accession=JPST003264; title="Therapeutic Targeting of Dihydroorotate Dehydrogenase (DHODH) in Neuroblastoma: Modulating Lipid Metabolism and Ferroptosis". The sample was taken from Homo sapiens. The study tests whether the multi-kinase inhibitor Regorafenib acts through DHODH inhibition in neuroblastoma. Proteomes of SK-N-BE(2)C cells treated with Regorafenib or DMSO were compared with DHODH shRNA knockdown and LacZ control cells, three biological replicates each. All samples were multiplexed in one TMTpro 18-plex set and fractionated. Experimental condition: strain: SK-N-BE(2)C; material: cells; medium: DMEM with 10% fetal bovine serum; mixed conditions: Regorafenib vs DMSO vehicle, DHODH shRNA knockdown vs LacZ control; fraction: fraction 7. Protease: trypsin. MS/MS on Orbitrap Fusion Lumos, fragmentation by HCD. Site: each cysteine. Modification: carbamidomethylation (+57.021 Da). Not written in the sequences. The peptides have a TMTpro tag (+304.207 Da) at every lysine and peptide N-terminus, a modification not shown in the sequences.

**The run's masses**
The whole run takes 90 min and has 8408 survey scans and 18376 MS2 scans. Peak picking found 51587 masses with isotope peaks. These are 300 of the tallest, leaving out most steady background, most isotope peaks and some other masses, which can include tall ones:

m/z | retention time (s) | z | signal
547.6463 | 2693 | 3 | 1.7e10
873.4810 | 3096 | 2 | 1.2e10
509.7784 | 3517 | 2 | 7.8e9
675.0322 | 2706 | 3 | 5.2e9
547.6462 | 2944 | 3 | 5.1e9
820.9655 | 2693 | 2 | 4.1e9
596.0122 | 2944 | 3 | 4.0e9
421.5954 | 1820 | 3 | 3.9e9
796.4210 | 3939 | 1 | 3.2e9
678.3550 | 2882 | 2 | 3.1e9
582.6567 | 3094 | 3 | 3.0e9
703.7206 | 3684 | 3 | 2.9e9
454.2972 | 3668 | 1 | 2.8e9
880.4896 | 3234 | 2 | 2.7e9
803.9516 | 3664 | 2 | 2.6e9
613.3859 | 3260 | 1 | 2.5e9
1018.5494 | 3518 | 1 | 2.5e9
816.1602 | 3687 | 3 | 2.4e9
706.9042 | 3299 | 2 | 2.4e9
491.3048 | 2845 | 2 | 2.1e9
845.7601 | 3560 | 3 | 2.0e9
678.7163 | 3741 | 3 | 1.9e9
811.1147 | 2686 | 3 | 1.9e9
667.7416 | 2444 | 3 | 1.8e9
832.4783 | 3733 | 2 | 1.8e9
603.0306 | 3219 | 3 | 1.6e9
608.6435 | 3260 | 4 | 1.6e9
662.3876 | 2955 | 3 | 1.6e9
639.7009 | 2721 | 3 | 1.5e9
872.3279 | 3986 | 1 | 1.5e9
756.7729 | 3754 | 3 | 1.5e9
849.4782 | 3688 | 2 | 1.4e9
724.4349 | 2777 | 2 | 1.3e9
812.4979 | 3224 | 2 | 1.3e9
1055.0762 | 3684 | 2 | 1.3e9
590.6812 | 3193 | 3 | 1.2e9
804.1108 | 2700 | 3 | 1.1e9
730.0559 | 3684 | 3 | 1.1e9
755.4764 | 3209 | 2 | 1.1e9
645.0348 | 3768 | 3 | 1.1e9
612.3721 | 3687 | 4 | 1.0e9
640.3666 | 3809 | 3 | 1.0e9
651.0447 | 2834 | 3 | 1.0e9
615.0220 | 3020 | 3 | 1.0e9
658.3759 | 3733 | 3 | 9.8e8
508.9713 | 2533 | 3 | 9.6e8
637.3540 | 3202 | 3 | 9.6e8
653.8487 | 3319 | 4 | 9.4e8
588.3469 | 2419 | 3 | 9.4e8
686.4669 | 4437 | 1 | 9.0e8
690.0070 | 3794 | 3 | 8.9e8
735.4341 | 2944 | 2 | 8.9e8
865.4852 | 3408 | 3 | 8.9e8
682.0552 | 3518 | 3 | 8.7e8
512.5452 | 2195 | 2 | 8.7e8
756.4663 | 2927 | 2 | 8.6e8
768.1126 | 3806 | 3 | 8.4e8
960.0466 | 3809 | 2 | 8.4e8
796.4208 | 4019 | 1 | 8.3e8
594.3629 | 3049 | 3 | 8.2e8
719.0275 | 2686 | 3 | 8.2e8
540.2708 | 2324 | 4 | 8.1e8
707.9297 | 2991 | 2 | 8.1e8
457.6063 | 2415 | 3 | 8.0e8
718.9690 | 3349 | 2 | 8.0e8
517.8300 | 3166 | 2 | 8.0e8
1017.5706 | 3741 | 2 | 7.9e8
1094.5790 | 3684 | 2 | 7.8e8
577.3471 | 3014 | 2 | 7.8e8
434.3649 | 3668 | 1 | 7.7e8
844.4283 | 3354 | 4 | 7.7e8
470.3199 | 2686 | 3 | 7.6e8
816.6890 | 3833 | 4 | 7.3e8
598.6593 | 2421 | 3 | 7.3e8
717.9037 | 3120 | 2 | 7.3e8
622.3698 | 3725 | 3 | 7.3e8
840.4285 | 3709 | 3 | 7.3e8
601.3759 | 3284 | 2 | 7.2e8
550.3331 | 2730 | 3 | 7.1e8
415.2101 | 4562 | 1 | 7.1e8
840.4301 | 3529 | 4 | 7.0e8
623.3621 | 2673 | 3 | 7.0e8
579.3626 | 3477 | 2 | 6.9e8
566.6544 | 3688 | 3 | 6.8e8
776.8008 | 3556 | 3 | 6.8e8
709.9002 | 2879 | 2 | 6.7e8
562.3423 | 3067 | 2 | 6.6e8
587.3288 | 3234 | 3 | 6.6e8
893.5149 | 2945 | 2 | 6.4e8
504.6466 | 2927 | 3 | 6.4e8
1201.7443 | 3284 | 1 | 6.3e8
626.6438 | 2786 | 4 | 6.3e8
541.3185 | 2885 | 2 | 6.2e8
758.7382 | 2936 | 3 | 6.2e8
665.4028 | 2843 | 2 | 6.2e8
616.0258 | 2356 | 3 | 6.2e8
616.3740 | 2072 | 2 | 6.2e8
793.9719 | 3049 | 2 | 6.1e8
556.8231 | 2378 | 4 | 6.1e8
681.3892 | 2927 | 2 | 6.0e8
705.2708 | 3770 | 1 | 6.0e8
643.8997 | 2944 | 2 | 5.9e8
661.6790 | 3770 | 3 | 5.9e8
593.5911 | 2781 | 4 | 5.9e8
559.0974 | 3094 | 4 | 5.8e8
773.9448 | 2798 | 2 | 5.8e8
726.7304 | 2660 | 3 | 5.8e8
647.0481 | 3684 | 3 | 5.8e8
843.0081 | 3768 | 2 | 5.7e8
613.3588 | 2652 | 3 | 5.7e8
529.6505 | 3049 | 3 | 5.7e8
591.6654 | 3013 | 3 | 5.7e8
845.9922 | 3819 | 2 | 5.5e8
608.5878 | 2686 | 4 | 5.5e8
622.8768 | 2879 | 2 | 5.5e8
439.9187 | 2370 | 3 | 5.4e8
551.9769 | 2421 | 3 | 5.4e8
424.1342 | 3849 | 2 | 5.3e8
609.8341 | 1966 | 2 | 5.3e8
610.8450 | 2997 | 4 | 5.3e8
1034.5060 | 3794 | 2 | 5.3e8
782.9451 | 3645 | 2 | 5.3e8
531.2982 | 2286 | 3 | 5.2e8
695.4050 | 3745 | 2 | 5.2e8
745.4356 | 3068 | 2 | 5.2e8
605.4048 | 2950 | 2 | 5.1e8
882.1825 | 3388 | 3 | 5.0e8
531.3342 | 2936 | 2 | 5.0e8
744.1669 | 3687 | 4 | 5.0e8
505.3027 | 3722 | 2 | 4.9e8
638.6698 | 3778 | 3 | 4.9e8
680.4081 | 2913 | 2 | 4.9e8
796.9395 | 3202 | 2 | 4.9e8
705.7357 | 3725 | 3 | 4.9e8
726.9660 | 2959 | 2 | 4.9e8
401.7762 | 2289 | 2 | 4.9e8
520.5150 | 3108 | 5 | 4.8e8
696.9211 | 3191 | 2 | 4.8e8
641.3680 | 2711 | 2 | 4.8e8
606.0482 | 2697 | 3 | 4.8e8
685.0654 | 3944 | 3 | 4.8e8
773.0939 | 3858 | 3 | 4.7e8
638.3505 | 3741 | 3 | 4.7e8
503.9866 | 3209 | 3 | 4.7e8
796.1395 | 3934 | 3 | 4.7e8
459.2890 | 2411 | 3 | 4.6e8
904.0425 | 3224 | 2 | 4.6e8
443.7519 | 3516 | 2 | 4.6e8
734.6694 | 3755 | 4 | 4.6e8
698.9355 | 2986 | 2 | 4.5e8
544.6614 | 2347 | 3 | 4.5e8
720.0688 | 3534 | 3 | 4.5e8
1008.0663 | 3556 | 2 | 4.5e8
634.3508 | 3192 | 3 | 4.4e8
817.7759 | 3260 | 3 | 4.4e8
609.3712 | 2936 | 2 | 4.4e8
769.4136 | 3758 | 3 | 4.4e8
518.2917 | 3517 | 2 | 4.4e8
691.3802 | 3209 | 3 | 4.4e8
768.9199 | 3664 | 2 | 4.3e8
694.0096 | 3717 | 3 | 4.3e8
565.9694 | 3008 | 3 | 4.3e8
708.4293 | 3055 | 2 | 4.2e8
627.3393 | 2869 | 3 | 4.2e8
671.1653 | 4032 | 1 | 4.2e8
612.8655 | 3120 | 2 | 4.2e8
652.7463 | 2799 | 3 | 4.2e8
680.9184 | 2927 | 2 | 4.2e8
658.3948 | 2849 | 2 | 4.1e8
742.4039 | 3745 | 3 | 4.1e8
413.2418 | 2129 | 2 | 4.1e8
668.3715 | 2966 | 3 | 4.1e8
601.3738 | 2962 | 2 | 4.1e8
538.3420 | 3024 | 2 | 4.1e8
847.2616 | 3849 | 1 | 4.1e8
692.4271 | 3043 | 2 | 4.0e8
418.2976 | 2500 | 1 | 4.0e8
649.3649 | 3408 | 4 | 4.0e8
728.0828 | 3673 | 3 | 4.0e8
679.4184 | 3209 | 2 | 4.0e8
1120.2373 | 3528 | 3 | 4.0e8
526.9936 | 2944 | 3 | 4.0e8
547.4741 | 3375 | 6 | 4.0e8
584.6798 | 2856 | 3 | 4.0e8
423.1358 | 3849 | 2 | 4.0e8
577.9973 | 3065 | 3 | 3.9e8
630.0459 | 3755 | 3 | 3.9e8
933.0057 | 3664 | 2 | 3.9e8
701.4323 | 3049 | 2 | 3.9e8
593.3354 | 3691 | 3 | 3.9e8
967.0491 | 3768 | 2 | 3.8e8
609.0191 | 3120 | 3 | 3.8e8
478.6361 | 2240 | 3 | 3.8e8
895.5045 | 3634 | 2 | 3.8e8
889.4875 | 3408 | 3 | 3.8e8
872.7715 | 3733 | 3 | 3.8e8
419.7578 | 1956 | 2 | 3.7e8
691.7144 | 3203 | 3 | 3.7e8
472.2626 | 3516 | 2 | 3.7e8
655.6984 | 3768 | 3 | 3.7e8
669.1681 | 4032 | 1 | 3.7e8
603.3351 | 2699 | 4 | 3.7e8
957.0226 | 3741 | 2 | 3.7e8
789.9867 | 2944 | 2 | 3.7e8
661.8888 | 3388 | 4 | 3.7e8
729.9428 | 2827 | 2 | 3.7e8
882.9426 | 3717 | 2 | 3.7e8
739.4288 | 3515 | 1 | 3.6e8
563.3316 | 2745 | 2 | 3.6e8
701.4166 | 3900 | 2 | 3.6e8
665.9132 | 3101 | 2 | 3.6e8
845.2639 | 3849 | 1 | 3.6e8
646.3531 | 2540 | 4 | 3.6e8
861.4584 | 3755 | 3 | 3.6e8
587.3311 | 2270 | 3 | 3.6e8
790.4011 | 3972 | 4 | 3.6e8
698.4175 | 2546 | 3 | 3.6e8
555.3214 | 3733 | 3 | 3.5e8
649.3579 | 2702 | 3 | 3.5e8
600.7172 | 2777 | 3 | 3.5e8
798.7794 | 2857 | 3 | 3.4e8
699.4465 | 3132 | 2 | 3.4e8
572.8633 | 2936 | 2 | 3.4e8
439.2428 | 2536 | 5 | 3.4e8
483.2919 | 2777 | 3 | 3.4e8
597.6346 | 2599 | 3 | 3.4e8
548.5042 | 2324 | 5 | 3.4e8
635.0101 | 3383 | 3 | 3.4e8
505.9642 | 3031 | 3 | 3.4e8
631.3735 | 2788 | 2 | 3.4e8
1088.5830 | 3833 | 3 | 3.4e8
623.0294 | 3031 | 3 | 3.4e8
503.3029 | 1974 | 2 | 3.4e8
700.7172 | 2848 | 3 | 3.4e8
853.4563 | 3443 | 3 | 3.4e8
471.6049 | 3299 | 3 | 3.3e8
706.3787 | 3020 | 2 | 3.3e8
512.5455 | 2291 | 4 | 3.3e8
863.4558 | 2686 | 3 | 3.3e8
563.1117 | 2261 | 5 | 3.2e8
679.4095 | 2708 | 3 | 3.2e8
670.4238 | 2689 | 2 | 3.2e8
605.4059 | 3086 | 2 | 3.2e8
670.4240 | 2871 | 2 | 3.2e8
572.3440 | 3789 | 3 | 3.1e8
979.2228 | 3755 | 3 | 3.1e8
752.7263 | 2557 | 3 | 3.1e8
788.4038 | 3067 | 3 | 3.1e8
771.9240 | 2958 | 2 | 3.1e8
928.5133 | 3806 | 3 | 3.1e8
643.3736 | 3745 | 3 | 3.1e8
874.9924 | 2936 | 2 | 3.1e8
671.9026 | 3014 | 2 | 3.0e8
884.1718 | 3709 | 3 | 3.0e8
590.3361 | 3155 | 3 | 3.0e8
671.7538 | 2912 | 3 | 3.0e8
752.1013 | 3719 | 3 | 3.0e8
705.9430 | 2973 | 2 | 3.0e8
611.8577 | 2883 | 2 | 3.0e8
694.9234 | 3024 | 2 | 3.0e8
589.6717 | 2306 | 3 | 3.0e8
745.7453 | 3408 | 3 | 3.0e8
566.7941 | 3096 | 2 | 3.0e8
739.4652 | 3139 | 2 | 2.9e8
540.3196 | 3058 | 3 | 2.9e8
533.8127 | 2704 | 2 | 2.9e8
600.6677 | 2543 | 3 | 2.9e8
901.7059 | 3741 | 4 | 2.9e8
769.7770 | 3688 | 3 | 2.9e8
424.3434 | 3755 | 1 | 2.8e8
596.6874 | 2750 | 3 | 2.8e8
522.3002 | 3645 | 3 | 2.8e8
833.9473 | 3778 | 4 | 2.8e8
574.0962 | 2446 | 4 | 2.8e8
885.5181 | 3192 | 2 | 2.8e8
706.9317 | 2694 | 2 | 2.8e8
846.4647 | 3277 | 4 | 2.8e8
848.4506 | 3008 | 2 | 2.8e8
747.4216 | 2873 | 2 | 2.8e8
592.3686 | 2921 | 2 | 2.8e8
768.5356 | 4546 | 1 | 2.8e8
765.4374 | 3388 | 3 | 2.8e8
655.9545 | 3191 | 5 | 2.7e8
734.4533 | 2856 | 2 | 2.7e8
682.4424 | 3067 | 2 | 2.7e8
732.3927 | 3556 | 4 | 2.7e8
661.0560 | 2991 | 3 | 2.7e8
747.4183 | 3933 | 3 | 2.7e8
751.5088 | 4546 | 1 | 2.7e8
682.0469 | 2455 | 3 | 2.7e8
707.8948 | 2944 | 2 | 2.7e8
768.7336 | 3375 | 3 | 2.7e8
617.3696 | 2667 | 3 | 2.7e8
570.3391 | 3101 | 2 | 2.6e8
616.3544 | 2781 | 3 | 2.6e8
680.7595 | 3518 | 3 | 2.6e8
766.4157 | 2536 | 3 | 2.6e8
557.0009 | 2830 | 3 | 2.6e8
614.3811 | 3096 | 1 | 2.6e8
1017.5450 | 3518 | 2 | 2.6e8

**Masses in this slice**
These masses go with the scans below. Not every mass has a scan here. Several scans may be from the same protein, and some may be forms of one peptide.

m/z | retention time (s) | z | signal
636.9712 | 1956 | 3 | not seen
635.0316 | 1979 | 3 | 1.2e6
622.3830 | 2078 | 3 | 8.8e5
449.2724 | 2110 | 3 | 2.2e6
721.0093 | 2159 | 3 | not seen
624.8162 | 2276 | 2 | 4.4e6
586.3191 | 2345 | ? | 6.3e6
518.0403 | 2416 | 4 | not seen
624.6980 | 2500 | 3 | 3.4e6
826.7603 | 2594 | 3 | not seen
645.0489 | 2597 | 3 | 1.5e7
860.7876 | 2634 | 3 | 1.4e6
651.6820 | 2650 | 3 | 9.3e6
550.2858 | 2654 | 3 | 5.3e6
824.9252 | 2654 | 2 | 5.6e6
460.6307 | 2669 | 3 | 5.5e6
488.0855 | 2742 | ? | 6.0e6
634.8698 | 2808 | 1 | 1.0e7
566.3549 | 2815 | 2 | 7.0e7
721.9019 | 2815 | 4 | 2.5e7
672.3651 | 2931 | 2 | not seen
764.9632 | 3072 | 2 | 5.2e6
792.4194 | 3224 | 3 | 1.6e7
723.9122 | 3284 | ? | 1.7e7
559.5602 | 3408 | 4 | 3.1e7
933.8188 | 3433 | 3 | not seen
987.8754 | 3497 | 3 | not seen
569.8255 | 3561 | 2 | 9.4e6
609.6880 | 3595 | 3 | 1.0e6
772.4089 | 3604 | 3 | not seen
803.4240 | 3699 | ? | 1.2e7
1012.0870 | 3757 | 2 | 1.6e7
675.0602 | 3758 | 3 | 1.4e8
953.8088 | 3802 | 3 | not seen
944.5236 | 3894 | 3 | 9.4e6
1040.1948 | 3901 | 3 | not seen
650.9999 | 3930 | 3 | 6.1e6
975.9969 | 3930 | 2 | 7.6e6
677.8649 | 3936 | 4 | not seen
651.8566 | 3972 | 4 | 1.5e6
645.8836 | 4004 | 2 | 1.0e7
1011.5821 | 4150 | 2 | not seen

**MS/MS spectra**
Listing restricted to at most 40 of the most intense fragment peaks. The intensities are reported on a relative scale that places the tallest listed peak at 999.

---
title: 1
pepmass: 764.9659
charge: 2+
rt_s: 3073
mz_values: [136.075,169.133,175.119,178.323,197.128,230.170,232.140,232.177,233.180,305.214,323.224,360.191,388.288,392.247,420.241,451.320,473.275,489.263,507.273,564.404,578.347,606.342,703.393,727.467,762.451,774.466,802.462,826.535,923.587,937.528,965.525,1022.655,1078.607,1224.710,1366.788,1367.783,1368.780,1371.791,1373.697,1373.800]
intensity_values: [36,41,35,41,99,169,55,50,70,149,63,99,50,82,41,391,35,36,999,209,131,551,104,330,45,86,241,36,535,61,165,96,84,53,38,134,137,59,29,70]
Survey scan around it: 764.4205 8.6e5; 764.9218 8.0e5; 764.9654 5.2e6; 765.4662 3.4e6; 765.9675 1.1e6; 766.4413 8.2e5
Rank 1: SDVPVYLK (prob. 99%)
From: Centrosomal protein of 170 kDa (CEP170, Q5SW79)
Explained peaks:
451.320 → y1 +K
564.404 → y2 +L
727.467 → y3 +Y
826.535 → y4 +V
923.587 → y5 +P
1022.655 → y6 +V
392.247 → b1 +S
507.273 → b2 +D
606.342 → b3 +V
703.393 → b4 +P
802.462 → b5 +V
965.525 → b6 +Y
1078.607 → b7 +L
489.263 → b2-H2O
578.347 → a3
774.466 → a5
937.528 → a6
169.133 → VP-CO internal
197.128 → VP internal
360.191 → PVY internal
473.275 → PVYL internal
136.075 → imm. Y
305.214 → whole tag

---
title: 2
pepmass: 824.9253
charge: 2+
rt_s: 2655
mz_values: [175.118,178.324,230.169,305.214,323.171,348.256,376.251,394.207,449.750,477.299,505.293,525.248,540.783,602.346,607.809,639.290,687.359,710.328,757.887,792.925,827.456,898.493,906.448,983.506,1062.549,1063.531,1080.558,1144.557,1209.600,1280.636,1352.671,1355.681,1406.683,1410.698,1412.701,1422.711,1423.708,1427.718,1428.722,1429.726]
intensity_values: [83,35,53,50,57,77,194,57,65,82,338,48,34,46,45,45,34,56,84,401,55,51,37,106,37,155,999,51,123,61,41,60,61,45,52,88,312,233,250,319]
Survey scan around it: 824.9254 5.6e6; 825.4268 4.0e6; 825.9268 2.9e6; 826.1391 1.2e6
Rank 1: AEPPQAMNALM(ox)R (prob. 85%); or AEPPQAM(ox)NALMR (prob. 15%)
From: Interleukin enhancer-binding factor 3 (ILF3, Q12906)
Explained peaks (top candidate):
175.118 → y1 +R
1144.557 → y10
376.251 → b1 +A
505.293 → b2 +E
602.346 → b3 +P
827.456 → b5 +PQ
898.493 → b6 +A
687.359 → y6-CH4SO
983.506 → y9-CH4SO
1080.558 → y10-CH4SO
1209.600 → y11-CH4SO
348.256 → a1
477.299 → a2
792.925 → parent-CH4SO++
305.214 → whole tag

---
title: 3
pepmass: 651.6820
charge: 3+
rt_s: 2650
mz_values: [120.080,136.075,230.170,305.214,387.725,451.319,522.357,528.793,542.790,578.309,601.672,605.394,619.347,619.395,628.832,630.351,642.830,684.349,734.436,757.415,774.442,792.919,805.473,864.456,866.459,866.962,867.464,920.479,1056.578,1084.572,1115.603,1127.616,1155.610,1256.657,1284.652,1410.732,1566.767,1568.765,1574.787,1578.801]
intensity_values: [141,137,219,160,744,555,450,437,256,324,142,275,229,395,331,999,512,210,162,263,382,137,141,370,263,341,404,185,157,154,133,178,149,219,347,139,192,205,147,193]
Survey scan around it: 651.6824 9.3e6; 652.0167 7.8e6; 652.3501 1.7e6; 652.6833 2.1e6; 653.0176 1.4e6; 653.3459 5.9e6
Rank 1: RPTDYFAEM(ox)AK (prob. 99%)
From: Probable rRNA-processing protein EBP2 (EBNA1BP2, Q99848)
Explained peaks:
451.319 → y1 +K
522.357 → y2 +A
774.442 → b4
387.725 → b4++
1084.572 → b6 +YF
542.790 → b6++
1155.610 → b7 +A
578.309 → b7++
1284.652 → b8 +E
642.830 → b8++
605.394 → y3-CH4SO
734.436 → y4-CH4SO
805.473 → y5-CH4SO
1115.603 → y7-CH4SO
757.415 → b4-NH3
920.479 → b5-NH3
1056.578 → a6
1127.616 → a7
1256.657 → a8
630.351 → parent-CH4SO+++
120.080 → imm. F
136.075 → imm. Y
305.214 → whole tag

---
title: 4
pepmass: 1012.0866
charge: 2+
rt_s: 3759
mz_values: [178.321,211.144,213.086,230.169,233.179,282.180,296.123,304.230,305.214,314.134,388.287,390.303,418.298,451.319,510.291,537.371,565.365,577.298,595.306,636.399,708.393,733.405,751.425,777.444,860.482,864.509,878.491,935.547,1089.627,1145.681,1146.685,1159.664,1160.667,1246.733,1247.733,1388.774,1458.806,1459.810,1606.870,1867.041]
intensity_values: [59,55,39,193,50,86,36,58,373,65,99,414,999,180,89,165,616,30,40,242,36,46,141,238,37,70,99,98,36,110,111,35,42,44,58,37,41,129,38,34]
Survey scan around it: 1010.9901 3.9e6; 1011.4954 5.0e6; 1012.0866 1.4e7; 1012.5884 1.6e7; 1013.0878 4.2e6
Rank 1: LFPDTPLALDANK (prob. 99%)
From: Interleukin enhancer-binding factor 3 (ILF3, Q12906)
Explained peaks:
451.319 → y1 +K
636.399 → y3 +AN
751.425 → y4 +D
864.509 → y5 +L
935.547 → y6 +A
1145.681 → y8 +PL
1246.733 → y9 +T
418.298 → b1 +L
565.365 → b2 +F
777.444 → b4 +PD
878.491 → b5 +T
1159.664 → b8 +PLA
1458.806 → b11 +LDA
860.482 → b5-H2O
390.303 → a1
537.371 → a2
211.144 → PL internal
213.086 → PD internal
282.180 → PLA internal
296.123 → PDT-H2O internal
314.134 → PDT internal
510.291 → PLALD internal
595.306 → PDTPLA internal
305.214 → whole tag
1146.685 → y8 13C
1160.667 → b8 13C
1247.733 → y9 13C

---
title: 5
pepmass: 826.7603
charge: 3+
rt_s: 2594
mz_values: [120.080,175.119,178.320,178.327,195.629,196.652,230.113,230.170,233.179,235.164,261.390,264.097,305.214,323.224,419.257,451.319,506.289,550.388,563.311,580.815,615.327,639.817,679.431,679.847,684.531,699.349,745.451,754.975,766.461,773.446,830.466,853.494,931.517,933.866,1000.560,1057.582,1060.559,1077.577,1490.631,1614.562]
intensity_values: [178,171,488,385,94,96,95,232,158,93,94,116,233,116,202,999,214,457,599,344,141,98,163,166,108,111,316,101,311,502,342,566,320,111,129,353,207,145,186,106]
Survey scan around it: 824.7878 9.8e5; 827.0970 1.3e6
Rank 1: unknown

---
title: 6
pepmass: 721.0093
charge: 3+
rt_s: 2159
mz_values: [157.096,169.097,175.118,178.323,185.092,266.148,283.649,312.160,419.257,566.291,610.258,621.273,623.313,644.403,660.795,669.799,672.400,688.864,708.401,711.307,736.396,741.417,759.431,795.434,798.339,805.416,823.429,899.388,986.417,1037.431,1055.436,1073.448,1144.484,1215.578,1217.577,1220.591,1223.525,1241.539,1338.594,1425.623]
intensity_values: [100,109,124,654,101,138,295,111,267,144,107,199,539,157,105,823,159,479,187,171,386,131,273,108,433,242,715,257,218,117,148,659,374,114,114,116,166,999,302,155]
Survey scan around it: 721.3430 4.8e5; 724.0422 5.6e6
Rank 1: NM(ox)GLSPPASSTSTSSTCR (prob. 99%)
From: Chromobox protein homolog 8 (CBX8, Q9HC52)
Explained peaks:
175.118 → y1 +R
610.258 → y5
711.307 → y6 +T
798.339 → y7 +S
899.388 → y8 +T
986.417 → y9 +S
1073.448 → y10 +S
1144.484 → y11 +A
1241.539 → y12 +P
621.273 → y12++
1338.594 → y13 +P
669.799 → y13++
1425.623 → y14 +S
419.257 → b1 +N
566.291 → b2 +M(ox)
623.313 → b3 +G
736.396 → b4 +L
823.429 → b5 +S
1055.436 → y10-H2O
1223.525 → y12-H2O
660.795 → y13-H2O++
672.400 → b4-CH4SO
759.431 → b5-CH4SO
805.416 → b5-H2O
708.401 → a4
795.434 → a5
157.096 → SP-CO internal
169.097 → PA internal
185.092 → SP internal
266.148 → PPA internal

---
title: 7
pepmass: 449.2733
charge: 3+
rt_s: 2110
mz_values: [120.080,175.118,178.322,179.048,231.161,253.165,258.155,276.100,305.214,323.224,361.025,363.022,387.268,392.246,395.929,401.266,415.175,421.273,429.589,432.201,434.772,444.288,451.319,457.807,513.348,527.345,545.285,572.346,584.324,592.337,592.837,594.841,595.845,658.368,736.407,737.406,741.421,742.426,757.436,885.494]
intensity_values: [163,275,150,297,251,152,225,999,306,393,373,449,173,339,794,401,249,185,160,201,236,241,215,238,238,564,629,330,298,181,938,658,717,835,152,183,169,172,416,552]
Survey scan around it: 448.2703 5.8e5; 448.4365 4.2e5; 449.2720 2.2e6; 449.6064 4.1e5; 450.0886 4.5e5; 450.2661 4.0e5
Rank 1: RQVLIRPC (prob. 99%)
From: Small ribosomal subunit protein uS8 (RPS15A, P62244)
Explained peaks:
179.048 → y1 +C
276.100 → y2 +P
432.201 → y3 +R
545.285 → y4 +I
658.368 → y5 +L
757.436 → y6 +V
885.494 → y7 +Q
231.161 → b1++ +R
401.266 → b4++ +QVL
457.807 → b5++ +I
415.175 → y3-NH3
572.346 → b2-NH3
527.345 → b6-NH3++
305.214 → whole tag

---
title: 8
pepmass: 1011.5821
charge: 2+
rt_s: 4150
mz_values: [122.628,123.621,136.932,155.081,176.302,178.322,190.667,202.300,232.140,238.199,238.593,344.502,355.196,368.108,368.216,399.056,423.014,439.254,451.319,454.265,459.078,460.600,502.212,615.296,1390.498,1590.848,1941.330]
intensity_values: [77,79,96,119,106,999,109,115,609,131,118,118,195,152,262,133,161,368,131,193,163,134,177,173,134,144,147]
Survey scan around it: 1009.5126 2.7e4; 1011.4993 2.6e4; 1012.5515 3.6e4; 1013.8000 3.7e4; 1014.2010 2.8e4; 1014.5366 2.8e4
Rank 1: none found

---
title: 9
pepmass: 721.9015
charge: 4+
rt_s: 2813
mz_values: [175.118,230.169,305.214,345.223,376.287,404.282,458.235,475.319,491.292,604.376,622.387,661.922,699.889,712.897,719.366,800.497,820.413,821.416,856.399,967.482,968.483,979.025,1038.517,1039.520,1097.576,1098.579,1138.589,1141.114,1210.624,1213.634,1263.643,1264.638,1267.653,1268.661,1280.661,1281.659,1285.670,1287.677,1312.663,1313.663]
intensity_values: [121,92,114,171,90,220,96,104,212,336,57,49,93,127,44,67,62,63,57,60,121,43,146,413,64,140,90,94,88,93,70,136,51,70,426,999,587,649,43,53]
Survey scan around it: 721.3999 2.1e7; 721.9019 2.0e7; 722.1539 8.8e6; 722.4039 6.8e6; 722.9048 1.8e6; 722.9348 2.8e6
Rank 1: WLPVQESSTDDKKPGER (prob. 90%)
From: Signal peptidase complex subunit 1 (SPCS1, Q9Y6A9)
Explained peaks:
175.118 → y1 +R
458.235 → y4 +PGE
661.922 → y6++ +KK
979.025 → y12++
1141.114 → y15++ +PVQ
491.292 → b1 +W
604.376 → b2 +L
800.497 → b4 +PV
305.214 → whole tag
Another precursor seems to contribute: VAFTGSTEIGR, 2+, precursor 721.40. Ions: y3 345.223, b2 475.319, b3 622.387, y7 719.366, y8 820.413, y9 967.482, y10 1038.517, b8 1097.576

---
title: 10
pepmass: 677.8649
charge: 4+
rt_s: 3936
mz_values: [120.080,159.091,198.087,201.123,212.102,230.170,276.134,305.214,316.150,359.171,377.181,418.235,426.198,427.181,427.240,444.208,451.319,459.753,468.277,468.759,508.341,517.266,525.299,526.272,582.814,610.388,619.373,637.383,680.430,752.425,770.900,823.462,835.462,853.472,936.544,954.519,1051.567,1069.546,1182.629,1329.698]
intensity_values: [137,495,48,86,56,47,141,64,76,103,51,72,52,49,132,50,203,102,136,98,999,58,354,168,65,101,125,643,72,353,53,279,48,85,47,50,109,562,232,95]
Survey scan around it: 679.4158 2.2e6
Rank 1: YGINTTDIFQTVDLWEGK (prob. 99%)
From: Transgelin-2 (TAGLN2, P37802)
Explained peaks:
451.319 → y1 +K
508.341 → y2 +G
637.383 → y3 +E
823.462 → y4 +W
936.544 → y5 +L
1051.567 → y6 +D
468.277 → b1 +Y
525.299 → b2 +G
752.425 → b4 +IN
853.472 → b5 +T
954.519 → b6 +T
1069.546 → b7 +D
1182.629 → b8 +I
1329.698 → b9 +F
619.373 → y3-H2O
835.462 → b5-H2O
610.388 → a3
201.123 → TV internal
276.134 → FQ internal
316.150 → TVD internal
359.171 → FQT-H2O internal
377.181 → FQT internal
444.208 → QTVD internal
120.080 → imm. F
159.091 → imm. W
305.214 → whole tag

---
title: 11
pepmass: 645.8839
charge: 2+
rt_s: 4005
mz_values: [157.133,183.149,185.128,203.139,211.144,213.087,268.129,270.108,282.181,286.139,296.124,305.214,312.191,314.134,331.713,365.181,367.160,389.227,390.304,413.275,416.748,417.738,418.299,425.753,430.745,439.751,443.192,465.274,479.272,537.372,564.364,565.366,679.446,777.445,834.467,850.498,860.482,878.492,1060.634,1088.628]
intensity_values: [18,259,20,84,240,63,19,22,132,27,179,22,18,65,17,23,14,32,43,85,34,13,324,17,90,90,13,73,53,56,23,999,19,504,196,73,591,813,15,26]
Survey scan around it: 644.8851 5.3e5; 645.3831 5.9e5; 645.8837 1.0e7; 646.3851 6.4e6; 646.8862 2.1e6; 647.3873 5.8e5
Relative to scan 4, the neutral mass is about 732.41 Da lighter. Shared peaks include that scan's b1, b2, b4 and b5. Shifted by that mass: scan 4's y6 to 203.139 (y2 here), y8 to 413.275 (y4 here).
Rank 1: LFPDTPLAL (prob. 99%)
From: Interleukin enhancer-binding factor 3 (ILF3, Q12906)
Explained peaks:
203.139 → y2 +AL
413.275 → y4 +PL
418.299 → b1 +L
565.366 → b2 +F
777.445 → b4 +PD
878.492 → b5 +T
1088.628 → b7 +PL
185.128 → y2-H2O
860.482 → b5-H2O
390.304 → a1
537.372 → a2
850.498 → a5
1060.634 → a7
183.149 → PL-CO internal
211.144 → PL internal
213.087 → PD internal
282.181 → PLA internal
296.124 → PDT-H2O internal
312.191 → TPL internal
314.134 → PDT internal
305.214 → whole tag

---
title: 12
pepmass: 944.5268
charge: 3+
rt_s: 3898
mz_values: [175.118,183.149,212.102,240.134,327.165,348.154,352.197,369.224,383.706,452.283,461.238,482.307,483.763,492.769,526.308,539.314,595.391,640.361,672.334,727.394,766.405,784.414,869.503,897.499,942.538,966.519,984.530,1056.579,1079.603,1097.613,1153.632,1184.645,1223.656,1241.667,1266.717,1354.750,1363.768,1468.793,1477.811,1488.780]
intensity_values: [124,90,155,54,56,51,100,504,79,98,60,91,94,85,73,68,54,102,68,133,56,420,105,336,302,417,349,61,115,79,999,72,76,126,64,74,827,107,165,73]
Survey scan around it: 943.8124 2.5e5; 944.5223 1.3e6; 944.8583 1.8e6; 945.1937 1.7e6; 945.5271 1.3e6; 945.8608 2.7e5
Rank 1: FSTSGLSISGLNPLPNPSYLLPPR (prob. 99%)
From: Alpha-internexin (INA, Q16352)
Explained peaks:
175.118 → y1 +R
369.224 → y3 +PP
482.307 → y4 +L
595.391 → y5 +L
942.538 → y8 +PSY
1056.579 → y9 +N
1153.632 → y10 +P
1266.717 → y11 +L
1363.768 → y12 +P
1477.811 → y13 +N
452.283 → b1 +F
539.314 → b2 +S
640.361 → b3 +T
727.394 → b4 +S
784.414 → b5 +G
897.499 → b6 +L
984.530 → b7 +S
1097.613 → b8 +I
1184.645 → b9 +S
1241.667 → b10 +G
1354.750 → b11 +L
1468.793 → b12 +N
352.197 → y3-NH3
766.405 → b5-H2O
966.519 → b7-H2O
1079.603 → b8-H2O
1223.656 → b10-H2O
869.503 → a6
212.102 → NP internal
348.154 → PSY internal
461.238 → PSYL internal
672.334 → PNPSYL internal

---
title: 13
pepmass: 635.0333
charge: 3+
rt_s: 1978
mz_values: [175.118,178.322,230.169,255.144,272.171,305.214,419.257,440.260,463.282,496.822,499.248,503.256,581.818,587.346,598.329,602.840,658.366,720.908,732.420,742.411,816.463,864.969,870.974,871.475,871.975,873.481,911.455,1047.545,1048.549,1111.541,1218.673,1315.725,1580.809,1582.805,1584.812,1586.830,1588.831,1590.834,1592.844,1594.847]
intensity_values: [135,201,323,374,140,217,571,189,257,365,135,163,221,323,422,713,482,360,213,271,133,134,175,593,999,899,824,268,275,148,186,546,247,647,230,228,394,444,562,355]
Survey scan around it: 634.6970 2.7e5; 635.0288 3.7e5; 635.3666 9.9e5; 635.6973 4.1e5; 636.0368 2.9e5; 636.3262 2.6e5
Rank 1: GTPKPSEGTPAPR (prob. 99%)
From: MICAL-like protein 1 (MICALL1, Q8N3F8)
Explained peaks:
175.118 → y1 +R
272.171 → y2 +P
440.260 → y4 +PA
598.329 → y6 +GT
911.455 → y9 +PSE
720.908 → y11++ +PK
463.282 → b2 +GT
496.822 → b4++ +PK
732.420 → b9++
816.463 → b11++ +PA
255.144 → y2-NH3
305.214 → whole tag

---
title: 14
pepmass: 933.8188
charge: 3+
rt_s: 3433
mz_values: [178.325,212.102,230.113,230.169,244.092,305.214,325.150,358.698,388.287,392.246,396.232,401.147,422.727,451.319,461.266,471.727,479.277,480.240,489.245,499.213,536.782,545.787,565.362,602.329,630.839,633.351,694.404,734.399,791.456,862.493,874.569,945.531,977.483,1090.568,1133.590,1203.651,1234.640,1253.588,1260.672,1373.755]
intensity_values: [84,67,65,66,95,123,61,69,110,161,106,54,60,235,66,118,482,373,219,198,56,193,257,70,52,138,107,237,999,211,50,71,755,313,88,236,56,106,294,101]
Rank 1: SSPGTQDLLGIQTGM(ox)MAPENK (prob. 50%); or SSPGTQDLLGIQTGMM(ox)APENK (prob. 45%)
From: Centrosomal protein of 170 kDa (CEP170, Q5SW79)
Explained peaks (top candidate):
451.319 → y1 +K
565.362 → y2 +N
694.404 → y3 +E
791.456 → y4 +P
396.232 → y4++
862.493 → y5 +A
392.246 → b1 +S
479.277 → b2 +S
633.351 → b4 +PG
734.399 → b5 +T
977.483 → b7 +QD
1090.568 → b8 +L
1203.651 → b9 +L
1260.672 → b10 +G
1373.755 → b11 +I
1133.590 → y8-CH4SO
1234.640 → y9-CH4SO
461.266 → b2-H2O
212.102 → TQ-H2O internal
230.113 → TQ internal
244.092 → QD internal
499.213 → PGTQD internal
305.214 → whole tag

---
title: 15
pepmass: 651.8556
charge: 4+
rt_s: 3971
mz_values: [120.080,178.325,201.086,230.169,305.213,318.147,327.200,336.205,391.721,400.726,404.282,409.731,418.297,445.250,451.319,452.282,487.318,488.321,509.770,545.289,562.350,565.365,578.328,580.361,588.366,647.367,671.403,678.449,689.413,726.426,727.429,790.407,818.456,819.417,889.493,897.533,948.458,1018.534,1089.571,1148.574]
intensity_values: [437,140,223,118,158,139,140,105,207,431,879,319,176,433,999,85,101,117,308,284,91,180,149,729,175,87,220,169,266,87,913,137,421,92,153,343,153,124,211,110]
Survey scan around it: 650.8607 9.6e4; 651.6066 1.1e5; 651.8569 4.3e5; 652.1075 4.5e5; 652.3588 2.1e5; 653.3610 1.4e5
Rank 1: VPSTEAEALASSLM(ox)GLFEK (prob. 99%)
From: Rab GDP dissociation inhibitor beta (GDI2, P50395)
Explained peaks:
451.319 → y1 +K
580.361 → y2 +E
727.429 → y3 +F
897.533 → y5 +GL
404.282 → b1 +V
588.366 → b3 +PS
689.413 → b4 +T
818.456 → b5 +E
889.493 → b6 +A
1018.534 → b7 +E
1089.571 → b8 +A
562.350 → y2-H2O
671.403 → b4-H2O
201.086 → EA internal
318.147 → LM(ox)G internal
120.080 → imm. F
305.213 → whole tag

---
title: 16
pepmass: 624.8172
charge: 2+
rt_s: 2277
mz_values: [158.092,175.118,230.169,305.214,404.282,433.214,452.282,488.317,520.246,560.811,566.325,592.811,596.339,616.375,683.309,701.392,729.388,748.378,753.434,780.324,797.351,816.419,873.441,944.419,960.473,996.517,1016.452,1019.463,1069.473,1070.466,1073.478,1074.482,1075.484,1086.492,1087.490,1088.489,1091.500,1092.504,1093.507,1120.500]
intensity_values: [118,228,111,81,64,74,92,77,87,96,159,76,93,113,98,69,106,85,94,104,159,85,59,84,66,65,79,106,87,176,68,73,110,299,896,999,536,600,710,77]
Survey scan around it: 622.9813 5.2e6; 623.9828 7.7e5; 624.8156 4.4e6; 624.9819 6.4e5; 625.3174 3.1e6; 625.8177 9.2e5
Rank 1: FNYSGSGGR (prob. 99%)
From: Interleukin enhancer-binding factor 3 (ILF3, Q12906)
Explained peaks:
175.118 → y1 +R
433.214 → y5
520.246 → y6 +S
683.309 → y7 +Y
797.351 → y8 +N
452.282 → b1 +F
566.325 → b2 +N
729.388 → b3 +Y
816.419 → b4 +S
873.441 → b5 +G
960.473 → b6 +S
158.092 → y1-NH3
780.324 → y8-NH3
701.392 → a3
305.214 → whole tag
Another precursor seems to contribute: VDNDENEHQLSLR, 3+, precursor 624.98. Ions: y4 488.317, y5 616.375, b4 748.378, y6 753.434, y8 996.517, b7 1120.500

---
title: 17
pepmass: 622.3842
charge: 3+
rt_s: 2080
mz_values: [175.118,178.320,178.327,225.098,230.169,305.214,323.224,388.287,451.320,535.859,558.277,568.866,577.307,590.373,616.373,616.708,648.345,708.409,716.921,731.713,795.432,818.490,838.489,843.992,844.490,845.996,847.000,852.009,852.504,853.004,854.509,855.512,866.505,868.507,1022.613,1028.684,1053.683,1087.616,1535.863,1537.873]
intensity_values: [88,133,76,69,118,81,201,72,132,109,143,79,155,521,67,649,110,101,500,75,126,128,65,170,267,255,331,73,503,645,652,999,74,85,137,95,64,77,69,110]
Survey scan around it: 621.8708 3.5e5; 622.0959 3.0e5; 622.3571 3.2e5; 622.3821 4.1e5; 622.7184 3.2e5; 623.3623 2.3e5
Rank 1: RQVLIRPCSK (prob. 60%)
From: Small ribosomal subunit protein uS8 (RPS15A, P62244), if the peptide is right
Explained peaks:
451.320 → y1 +K
795.432 → y4 +PCS
535.859 → b6++
1053.683 → b6-NH3
616.373 → parent-H2O+++
616.708 → parent-NH3+++
305.214 → whole tag

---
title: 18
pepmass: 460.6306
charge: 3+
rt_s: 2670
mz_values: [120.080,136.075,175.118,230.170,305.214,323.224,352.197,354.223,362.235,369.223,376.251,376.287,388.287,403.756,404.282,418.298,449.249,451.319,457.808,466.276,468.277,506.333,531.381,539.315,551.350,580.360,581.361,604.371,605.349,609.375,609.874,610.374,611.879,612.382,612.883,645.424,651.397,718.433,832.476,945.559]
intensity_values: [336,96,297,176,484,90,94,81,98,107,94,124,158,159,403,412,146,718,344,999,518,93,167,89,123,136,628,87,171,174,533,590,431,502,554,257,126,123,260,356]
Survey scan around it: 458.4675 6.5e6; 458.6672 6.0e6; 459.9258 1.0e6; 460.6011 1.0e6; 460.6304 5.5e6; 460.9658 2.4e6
Rank 1: LLNIRPPPR (prob. 99%)
From: NADH dehydrogenase [ubiquinone] iron-sulfur protein 2, mitochondrial (NDUFS2, O75306)
Explained peaks:
175.118 → y1 +R
369.223 → y3 +PP
466.276 → y4 +P
418.298 → b1 +L
531.381 → b2 +L
645.424 → b3 +N
457.808 → b5++ +IR
506.333 → b6++ +P
352.197 → y3-NH3
449.249 → y4-NH3
605.349 → y5-NH3
718.433 → y6-NH3
832.476 → y7-NH3
945.559 → y8-NH3
305.214 → whole tag

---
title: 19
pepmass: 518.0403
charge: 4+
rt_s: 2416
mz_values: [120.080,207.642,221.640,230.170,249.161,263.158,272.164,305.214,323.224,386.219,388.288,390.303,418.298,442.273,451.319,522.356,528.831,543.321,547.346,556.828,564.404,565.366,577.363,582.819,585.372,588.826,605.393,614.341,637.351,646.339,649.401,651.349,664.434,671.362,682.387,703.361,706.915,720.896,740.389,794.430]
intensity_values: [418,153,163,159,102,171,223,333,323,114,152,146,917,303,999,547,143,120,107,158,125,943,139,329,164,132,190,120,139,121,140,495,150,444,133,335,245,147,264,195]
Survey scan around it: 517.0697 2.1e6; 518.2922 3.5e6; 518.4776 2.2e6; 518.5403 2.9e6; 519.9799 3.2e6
Rank 1: IFVNDDRHVM(ox)AK (prob. 99%)
From: Interleukin enhancer-binding factor 3 (ILF3, Q12906)
Explained peaks:
451.319 → y1 +K
522.356 → y2 +A
588.826 → y7++
646.339 → y8++ +D
703.361 → y9++ +N
418.298 → b1 +I
565.366 → b2 +F
664.434 → b3 +V
582.819 → b7++
651.349 → b8++ +H
605.393 → y3-CH4SO
556.828 → y7-CH4SO++
614.341 → y8-CH4SO++
671.362 → y9-CH4SO++
390.303 → a1
120.080 → imm. F
305.214 → whole tag

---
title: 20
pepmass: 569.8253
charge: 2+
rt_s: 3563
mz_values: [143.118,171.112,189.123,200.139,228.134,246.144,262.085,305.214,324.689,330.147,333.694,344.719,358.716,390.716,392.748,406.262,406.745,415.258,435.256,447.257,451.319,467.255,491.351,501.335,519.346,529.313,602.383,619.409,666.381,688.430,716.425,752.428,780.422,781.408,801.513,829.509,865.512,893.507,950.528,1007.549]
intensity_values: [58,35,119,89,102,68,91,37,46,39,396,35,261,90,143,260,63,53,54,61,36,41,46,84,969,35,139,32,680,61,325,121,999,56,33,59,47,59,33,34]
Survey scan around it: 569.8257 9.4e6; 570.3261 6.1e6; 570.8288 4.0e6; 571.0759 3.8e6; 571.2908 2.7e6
Rank 1: TLM(ox)NLGGL (prob. 99%)
From: Transgelin-2 (TAGLN2, P37802)
Explained peaks:
189.123 → y2 +GL
246.144 → y3 +G
406.262 → b1 +T
519.346 → b2 +L
666.381 → b3 +M(ox)
780.422 → b4 +N
893.507 → b5 +L
950.528 → b6 +G
1007.549 → b7 +G
171.112 → y2-H2O
228.134 → y3-H2O
501.335 → b2-H2O
602.383 → b3-CH4SO
716.425 → b4-CH4SO
829.509 → b5-CH4SO
491.351 → a2
752.428 → a4
865.512 → a5
262.085 → M(ox)N internal
305.214 → whole tag

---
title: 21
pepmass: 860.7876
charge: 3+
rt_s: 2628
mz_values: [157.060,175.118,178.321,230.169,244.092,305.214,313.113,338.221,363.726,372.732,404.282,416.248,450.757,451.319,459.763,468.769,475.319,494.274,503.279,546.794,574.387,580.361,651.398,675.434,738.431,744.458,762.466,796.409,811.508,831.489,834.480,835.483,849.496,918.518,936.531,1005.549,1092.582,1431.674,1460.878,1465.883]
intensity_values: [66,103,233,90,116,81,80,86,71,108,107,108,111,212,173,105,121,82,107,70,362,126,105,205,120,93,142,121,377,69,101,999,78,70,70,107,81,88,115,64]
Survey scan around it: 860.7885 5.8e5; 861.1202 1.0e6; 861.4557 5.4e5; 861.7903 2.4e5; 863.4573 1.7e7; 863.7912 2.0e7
Rank 1: VAVTSSSSSSSSSSSIPSAEK (prob. 99%)
From: Myosin phosphatase Rho-interacting protein (MPRIP, Q6WCQ1)
Explained peaks:
451.319 → y1 +K
580.361 → y2 +E
651.398 → y3 +A
738.431 → y4 +S
835.483 → y5 +P
404.282 → b1 +V
475.319 → b2 +A
574.387 → b3 +V
675.434 → b4 +T
762.466 → b5 +S
849.496 → b6 +S
936.531 → b7 +S
744.458 → b5-H2O
831.489 → b6-H2O
918.518 → b7-H2O
1005.549 → b8-H2O
1092.582 → b9-H2O
305.214 → whole tag

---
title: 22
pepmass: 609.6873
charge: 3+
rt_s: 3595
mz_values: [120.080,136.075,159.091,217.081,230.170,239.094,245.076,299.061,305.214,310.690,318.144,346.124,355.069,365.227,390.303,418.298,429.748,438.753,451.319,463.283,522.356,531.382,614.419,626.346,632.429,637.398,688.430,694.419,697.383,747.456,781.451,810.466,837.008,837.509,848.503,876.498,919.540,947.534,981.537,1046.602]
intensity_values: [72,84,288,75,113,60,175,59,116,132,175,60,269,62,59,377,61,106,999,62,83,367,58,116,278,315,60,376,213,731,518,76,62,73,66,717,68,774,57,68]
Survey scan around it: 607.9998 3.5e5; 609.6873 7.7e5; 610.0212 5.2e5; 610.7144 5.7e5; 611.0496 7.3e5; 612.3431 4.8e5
Rank 1: ILTDEAVSGWK (prob. 99%)
From: Ubiquitin carboxyl-terminal hydrolase 9X (USP9X, Q93008)
Explained peaks:
451.319 → y1 +K
637.398 → y2 +W
694.419 → y3 +G
781.451 → y4 +S
418.298 → b1 +I
531.382 → b2 +L
632.429 → b3 +T
747.456 → b4 +D
876.498 → b5 +E
947.534 → b6 +A
1046.602 → b7 +V
310.690 → y2-NH3++
614.419 → b3-H2O
390.303 → a1
848.503 → a5
919.540 → a6
217.081 → TD internal
245.076 → DE internal
346.124 → TDE internal
159.091 → imm. W
305.214 → whole tag

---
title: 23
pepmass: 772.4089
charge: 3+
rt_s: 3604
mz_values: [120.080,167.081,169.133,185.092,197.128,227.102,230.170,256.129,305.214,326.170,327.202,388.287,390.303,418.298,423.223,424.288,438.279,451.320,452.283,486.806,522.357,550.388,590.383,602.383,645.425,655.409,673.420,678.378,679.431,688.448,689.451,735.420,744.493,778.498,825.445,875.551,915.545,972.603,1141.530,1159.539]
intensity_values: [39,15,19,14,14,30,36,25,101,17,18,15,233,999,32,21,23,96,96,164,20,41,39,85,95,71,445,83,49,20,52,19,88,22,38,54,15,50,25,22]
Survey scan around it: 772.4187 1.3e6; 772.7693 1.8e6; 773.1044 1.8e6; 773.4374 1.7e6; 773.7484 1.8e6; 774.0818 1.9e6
Rank 1: FPEFCSSPSPPVEVK (prob. 99%)
From: Integrator complex subunit 3 (INTS3, Q68E01)
Explained peaks:
451.320 → y1 +K
550.388 → y2 +V
679.431 → y3 +E
778.498 → y4 +V
875.551 → y5 +P
438.279 → y5++
972.603 → y6 +P
486.806 → y6++
452.283 → b1 +F
678.378 → b3 +PE
825.445 → b4 +F
1159.539 → b7 +CSS
1141.530 → b7-H2O
424.288 → a1
326.170 → PVE internal
423.223 → PPVE internal
120.080 → imm. F
305.214 → whole tag

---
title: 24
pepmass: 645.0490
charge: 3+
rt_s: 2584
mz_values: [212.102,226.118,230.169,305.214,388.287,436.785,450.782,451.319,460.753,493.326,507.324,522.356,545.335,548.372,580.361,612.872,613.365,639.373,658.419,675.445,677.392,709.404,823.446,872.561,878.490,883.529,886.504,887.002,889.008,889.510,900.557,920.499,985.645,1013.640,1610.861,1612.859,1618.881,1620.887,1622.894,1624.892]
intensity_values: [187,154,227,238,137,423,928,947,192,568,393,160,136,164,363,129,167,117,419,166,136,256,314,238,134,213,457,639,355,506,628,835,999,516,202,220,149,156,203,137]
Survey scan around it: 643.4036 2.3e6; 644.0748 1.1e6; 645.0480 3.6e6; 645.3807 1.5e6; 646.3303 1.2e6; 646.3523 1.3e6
Rank 1: RTLPQLPNEEK (prob. 99%)
From: Centrosomal protein of 170 kDa (CEP170, Q5SW79)
Explained peaks:
451.319 → y1 +K
580.361 → y2 +E
709.404 → y3 +E
823.446 → y4 +N
920.499 → y5 +P
460.753 → y5++
675.445 → b3 +RTL
900.557 → b5 +PQ
450.782 → b5++
1013.640 → b6 +L
507.324 → b6++
612.872 → b8++ +PN
677.392 → b9++ +E
545.335 → b2-NH3
658.419 → b3-NH3
883.529 → b5-NH3
872.561 → a5
985.645 → a6
639.373 → parent-NH3+++
212.102 → PN internal
226.118 → PQ internal
305.214 → whole tag

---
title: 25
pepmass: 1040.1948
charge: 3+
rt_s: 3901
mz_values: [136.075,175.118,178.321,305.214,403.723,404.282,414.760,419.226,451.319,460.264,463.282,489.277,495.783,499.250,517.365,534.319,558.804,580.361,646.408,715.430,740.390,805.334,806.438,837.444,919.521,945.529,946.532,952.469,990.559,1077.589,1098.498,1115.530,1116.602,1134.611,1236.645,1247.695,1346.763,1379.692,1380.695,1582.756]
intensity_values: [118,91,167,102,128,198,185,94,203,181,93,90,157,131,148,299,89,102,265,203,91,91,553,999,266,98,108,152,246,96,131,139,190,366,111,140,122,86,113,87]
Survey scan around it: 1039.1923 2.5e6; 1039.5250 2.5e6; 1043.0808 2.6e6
Rank 1: VLECLASGIVMPDGSGIYDPCEK (prob. 99%)
From: Interleukin enhancer-binding factor 3 (ILF3, Q12906)
Explained peaks:
451.319 → y1 +K
580.361 → y2 +E
740.390 → y3 +C
837.444 → y4 +P
419.226 → y4++
952.469 → y5 +D
1115.530 → y6 +Y
404.282 → b1 +V
517.365 → b2 +L
646.408 → b3 +E
806.438 → b4 +C
919.521 → b5 +L
990.559 → b6 +A
1077.589 → b7 +S
1134.611 → b8 +G
1247.695 → b9 +I
1346.763 → b10 +V
1098.498 → y6-NH3
1116.602 → b8-H2O
136.075 → imm. Y
305.214 → whole tag

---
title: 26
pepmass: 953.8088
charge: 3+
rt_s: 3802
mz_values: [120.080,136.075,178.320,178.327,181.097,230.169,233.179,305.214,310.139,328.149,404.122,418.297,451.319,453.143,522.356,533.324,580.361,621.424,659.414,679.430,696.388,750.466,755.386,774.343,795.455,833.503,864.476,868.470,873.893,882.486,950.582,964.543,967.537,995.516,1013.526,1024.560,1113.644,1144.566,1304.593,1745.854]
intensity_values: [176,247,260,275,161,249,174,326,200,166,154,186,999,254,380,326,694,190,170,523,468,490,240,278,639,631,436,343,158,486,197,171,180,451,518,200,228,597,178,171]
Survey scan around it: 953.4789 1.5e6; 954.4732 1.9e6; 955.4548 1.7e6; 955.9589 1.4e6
Rank 1: LDYVSMMCNEQAYSLAVEK (prob. 99%)
From: NADH dehydrogenase [ubiquinone] iron-sulfur protein 2, mitochondrial (NDUFS2, O75306)
Explained peaks:
451.319 → y1 +K
580.361 → y2 +E
679.430 → y3 +V
750.466 → y4 +A
950.582 → y6 +SL
1113.644 → y7 +Y
418.297 → b1 +L
533.324 → b2 +D
696.388 → b3 +Y
795.455 → b4 +V
882.486 → b5 +S
1013.526 → b6 +M
1144.566 → b7 +M
1304.593 → b8 +C
864.476 → b5-H2O
995.516 → b6-H2O
404.122 → CNE internal
136.075 → imm. Y
305.214 → whole tag

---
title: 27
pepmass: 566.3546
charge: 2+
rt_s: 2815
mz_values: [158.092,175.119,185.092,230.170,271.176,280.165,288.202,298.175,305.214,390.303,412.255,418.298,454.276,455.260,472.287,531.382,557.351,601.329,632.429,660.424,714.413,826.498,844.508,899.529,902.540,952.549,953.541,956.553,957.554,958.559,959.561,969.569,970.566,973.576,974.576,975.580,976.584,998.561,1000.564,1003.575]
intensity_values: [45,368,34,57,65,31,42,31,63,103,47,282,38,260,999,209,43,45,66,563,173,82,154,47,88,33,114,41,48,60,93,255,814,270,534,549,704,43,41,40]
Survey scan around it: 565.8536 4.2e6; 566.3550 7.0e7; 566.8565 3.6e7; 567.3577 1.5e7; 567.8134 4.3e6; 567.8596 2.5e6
Rank 1: IIEPSLR (prob. 98%)
From: Ubiquitin-ribosomal protein eL40 fusion protein (UBA52, P62987)
Explained peaks:
175.119 → y1 +R
288.202 → y2 +L
472.287 → y4 +PS
601.329 → y5 +E
714.413 → y6 +I
418.298 → b1 +I
531.382 → b2 +I
660.424 → b3 +E
844.508 → b5 +PS
158.092 → y1-NH3
271.176 → y2-NH3
454.276 → y4-H2O
455.260 → y4-NH3
826.498 → b5-H2O
390.303 → a1
632.429 → a3
557.351 → parent-H2O++
185.092 → PS internal
280.165 → PSL-H2O internal
298.175 → PSL internal
305.214 → whole tag

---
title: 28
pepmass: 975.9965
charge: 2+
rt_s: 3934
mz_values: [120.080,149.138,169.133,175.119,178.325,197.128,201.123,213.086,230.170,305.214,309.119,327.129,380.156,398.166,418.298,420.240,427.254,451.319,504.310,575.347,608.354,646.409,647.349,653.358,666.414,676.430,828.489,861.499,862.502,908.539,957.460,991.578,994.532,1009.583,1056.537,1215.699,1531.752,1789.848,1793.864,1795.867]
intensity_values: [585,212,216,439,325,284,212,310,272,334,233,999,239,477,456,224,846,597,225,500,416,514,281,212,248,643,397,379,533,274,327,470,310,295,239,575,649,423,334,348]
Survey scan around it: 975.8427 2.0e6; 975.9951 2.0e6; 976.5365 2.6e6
Rank 1: DNFFEVFTPVFER (prob. 90%)
From: DnaJ homolog subfamily C member 2 (DNAJC2, Q99543)
Explained peaks:
175.119 → y1 +R
647.349 → y5
994.532 → y8 +VFT
1531.752 → y12
420.240 → b1 +D
957.460 → b5
1056.537 → b6 +V
653.358 → a3
120.080 → imm. F
305.214 → whole tag

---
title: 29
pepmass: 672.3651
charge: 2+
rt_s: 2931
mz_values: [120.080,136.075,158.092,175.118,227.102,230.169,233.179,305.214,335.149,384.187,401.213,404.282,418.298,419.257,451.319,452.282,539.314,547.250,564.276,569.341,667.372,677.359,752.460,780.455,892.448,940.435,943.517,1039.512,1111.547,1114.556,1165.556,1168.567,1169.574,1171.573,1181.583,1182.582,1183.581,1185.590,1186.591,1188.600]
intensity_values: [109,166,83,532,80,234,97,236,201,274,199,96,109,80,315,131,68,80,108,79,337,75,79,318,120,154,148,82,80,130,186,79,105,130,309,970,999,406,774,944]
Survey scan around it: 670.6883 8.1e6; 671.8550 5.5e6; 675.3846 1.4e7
Rank 1: FSQLYPER (prob. 99%)
From: Lanosterol synthase (LSS, P48449)
Explained peaks:
175.118 → y1 +R
401.213 → y3 +PE
564.276 → y4 +Y
677.359 → y5 +L
892.448 → y7 +SQ
452.282 → b1 +F
539.314 → b2 +S
667.372 → b3 +Q
780.455 → b4 +L
943.517 → b5 +Y
158.092 → y1-NH3
384.187 → y3-NH3
547.250 → y4-NH3
752.460 → a4
120.080 → imm. F
136.075 → imm. Y
305.214 → whole tag

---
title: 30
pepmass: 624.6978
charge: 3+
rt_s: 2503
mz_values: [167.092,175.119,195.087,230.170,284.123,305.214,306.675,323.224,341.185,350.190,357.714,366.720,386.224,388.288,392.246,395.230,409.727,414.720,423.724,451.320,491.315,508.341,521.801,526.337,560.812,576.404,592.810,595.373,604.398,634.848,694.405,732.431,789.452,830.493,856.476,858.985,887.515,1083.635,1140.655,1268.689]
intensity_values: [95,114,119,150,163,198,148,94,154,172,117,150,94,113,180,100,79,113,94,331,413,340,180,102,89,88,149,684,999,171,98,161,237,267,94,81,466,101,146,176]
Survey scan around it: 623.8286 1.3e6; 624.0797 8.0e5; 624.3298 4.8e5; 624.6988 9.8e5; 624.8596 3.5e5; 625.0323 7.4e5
Rank 1: SVLPEGPVGHSGK (prob. 99%)
From: Multiple PDZ domain protein (MPDZ, O75970)
Explained peaks:
451.320 → y1 +K
508.341 → y2 +G
595.373 → y3 +S
732.431 → y4 +H
366.720 → y4++
789.452 → y5 +G
395.230 → y5++
521.801 → y8++ +GPV
1268.689 → y10 +PE
634.848 → y10++
392.246 → b1 +S
491.315 → b2 +V
604.398 → b3 +L
830.493 → b5 +PE
887.515 → b6 +G
1083.635 → b8 +PV
1140.655 → b9 +G
357.714 → y4-H2O++
386.224 → y5-H2O++
576.404 → a3
167.092 → GH-CO internal
195.087 → GH internal
284.123 → PEG internal
305.214 → whole tag

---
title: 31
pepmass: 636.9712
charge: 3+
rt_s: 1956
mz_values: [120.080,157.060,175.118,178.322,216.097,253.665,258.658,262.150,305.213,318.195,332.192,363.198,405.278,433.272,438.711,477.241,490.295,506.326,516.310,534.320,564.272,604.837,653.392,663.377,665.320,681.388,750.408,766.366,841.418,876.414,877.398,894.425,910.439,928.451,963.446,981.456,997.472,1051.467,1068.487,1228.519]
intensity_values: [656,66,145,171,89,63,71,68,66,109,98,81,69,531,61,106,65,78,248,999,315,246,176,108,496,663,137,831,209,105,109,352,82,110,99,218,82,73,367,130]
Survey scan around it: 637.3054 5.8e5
Rank 1: QTFCSSQTTSNTSR (prob. 99%)
From: DNA-directed RNA polymerase III subunit RPC5 (POLR3E, Q9NVU0)
Explained peaks:
175.118 → y1 +R
262.150 → y2 +S
363.198 → y3 +T
477.241 → y4 +N
564.272 → y5 +S
665.320 → y6 +T
766.366 → y7 +T
894.425 → y8 +Q
981.456 → y9 +S
1068.487 → y10 +S
1228.519 → y11 +C
433.272 → b1 +Q
534.320 → b2 +T
681.388 → b3 +F
841.418 → b4 +C
928.451 → b5 +S
876.414 → y8-H2O
877.398 → y8-NH3
438.711 → y8-H2O++
963.446 → y9-H2O
1051.467 → y10-NH3
516.310 → b2-H2O
663.377 → b3-H2O
910.439 → b5-H2O
997.472 → b6-H2O
405.278 → a1
506.326 → a2
653.392 → a3
216.097 → SQ internal
120.080 → imm. F
305.213 → whole tag

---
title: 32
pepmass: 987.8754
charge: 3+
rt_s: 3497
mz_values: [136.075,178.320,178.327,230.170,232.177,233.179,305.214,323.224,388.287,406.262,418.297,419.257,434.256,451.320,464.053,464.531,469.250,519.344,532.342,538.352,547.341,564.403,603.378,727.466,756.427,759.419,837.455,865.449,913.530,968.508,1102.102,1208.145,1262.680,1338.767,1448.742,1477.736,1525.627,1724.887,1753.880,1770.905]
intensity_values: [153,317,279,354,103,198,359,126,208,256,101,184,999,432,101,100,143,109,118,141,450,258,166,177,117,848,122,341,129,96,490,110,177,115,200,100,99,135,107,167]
Rank 1: ELPDPSQRPLGEPSAGLGEYLK (prob. 90%)
From: Chromobox protein homolog 8 (CBX8, Q9HC52)
Explained peaks:
451.320 → y1 +K
564.403 → y2 +L
727.466 → y3 +Y
913.530 → y5 +GE
1338.767 → y10
1102.102 → y18++
1208.145 → y20++ +PD
434.256 → b1 +E
547.341 → b2 +L
759.419 → b4 +PD
968.508 → b16++
406.262 → a1
519.344 → a2
469.250 → PSQR internal
136.075 → imm. Y
305.214 → whole tag

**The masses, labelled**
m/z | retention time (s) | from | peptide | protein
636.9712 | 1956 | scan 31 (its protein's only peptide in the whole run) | QTFCSSQTTSNTSR | POLR3E (rests on one peptide)
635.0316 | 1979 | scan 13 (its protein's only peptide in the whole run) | GTPKPSEGTPAPR | MICALL1 (rests on one peptide)
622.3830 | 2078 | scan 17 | RQVLIRPCSK (uncertain) | RPS15A, if the peptide is right
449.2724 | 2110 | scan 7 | RQVLIRPC | RPS15A
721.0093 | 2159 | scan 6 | NM(ox)GLSPPASSTSTSSTCR | CBX8
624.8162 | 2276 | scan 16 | FNYSGSGGR | ILF3
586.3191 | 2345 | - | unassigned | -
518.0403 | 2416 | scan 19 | IFVNDDRHVM(ox)AK | ILF3
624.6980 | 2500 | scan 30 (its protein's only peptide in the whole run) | SVLPEGPVGHSGK | MPDZ (rests on one peptide)
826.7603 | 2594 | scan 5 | unassigned | -
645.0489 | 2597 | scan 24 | RTLPQLPNEEK | CEP170
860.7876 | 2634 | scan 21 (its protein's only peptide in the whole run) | VAVTSSSSSSSSSSSIPSAEK | MPRIP (rests on one peptide)
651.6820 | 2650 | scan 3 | RPTDYFAEM(ox)AK | EBNA1BP2
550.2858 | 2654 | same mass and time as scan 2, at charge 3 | AEPPQAMNALM(ox)R (site uncertain) | ILF3
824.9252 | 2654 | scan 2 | AEPPQAMNALM(ox)R (site uncertain) | ILF3
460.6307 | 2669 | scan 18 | LLNIRPPPR | NDUFS2
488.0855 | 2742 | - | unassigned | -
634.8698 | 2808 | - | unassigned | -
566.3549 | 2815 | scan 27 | IIEPSLR | UBA52
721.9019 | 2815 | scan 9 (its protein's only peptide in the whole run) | WLPVQESSTDDKKPGER | SPCS1 (rests on one peptide)
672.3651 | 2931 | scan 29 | FSQLYPER | LSS
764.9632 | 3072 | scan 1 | SDVPVYLK | CEP170
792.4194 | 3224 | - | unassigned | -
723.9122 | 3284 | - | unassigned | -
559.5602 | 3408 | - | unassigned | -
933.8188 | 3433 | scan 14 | SSPGTQDLLGIQTGM(ox)MAPENK (site uncertain) | CEP170
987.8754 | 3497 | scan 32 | ELPDPSQRPLGEPSAGLGEYLK | CBX8
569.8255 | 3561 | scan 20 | TLM(ox)NLGGL | TAGLN2
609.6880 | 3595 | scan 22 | ILTDEAVSGWK | USP9X
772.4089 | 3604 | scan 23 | FPEFCSSPSPPVEVK | INTS3
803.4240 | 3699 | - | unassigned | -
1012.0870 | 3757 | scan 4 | LFPDTPLALDANK | ILF3
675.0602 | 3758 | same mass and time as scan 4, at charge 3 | LFPDTPLALDANK | ILF3
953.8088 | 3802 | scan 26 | LDYVSMMCNEQAYSLAVEK | NDUFS2
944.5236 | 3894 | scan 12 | FSTSGLSISGLNPLPNPSYLLPPR | INA
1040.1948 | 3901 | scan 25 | VLECLASGIVMPDGSGIYDPCEK | ILF3
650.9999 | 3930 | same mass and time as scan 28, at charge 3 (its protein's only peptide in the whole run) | DNFFEVFTPVFER | DNAJC2 (rests on one peptide)
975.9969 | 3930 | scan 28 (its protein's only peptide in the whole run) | DNFFEVFTPVFER | DNAJC2 (rests on one peptide)
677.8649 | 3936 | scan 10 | YGINTTDIFQTVDLWEGK | TAGLN2
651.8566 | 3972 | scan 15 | VPSTEAEALASSLM(ox)GLFEK | GDI2
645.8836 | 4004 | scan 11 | LFPDTPLAL | ILF3
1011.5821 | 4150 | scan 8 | unassigned | -

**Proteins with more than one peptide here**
- Scans 1, 14 and 24: 3 peptides of Centrosomal protein of 170 kDa (CEP170, Q5SW79). These scans cover residues 312-332, 359-366 and 643-653 of its 1584 residues.
- Scans 2, 4, 11, 16, 19 and 25: 6 peptides of Interleukin enhancer-binding factor 3 (ILF3, Q12906). These scans cover residues 6-17, 275-297, 397-408, 588-600 and 807-815 of its 894 residues.
- Scans 6 and 32: 2 peptides of Chromobox protein homolog 8 (CBX8, Q9HC52). These scans cover residues 126-143 and 206-227 of its 389 residues.
- Scans 10 and 20: 2 peptides of Transgelin-2 (TAGLN2, P37802). These scans cover residues 103-120 and 128-135 of its 199 residues.
- Scans 18 and 26: 2 peptides of NADH dehydrogenase [ubiquinone] iron-sulfur protein 2, mitochondrial (NDUFS2, O75306). These scans cover residues 139-166 of its 463 residues.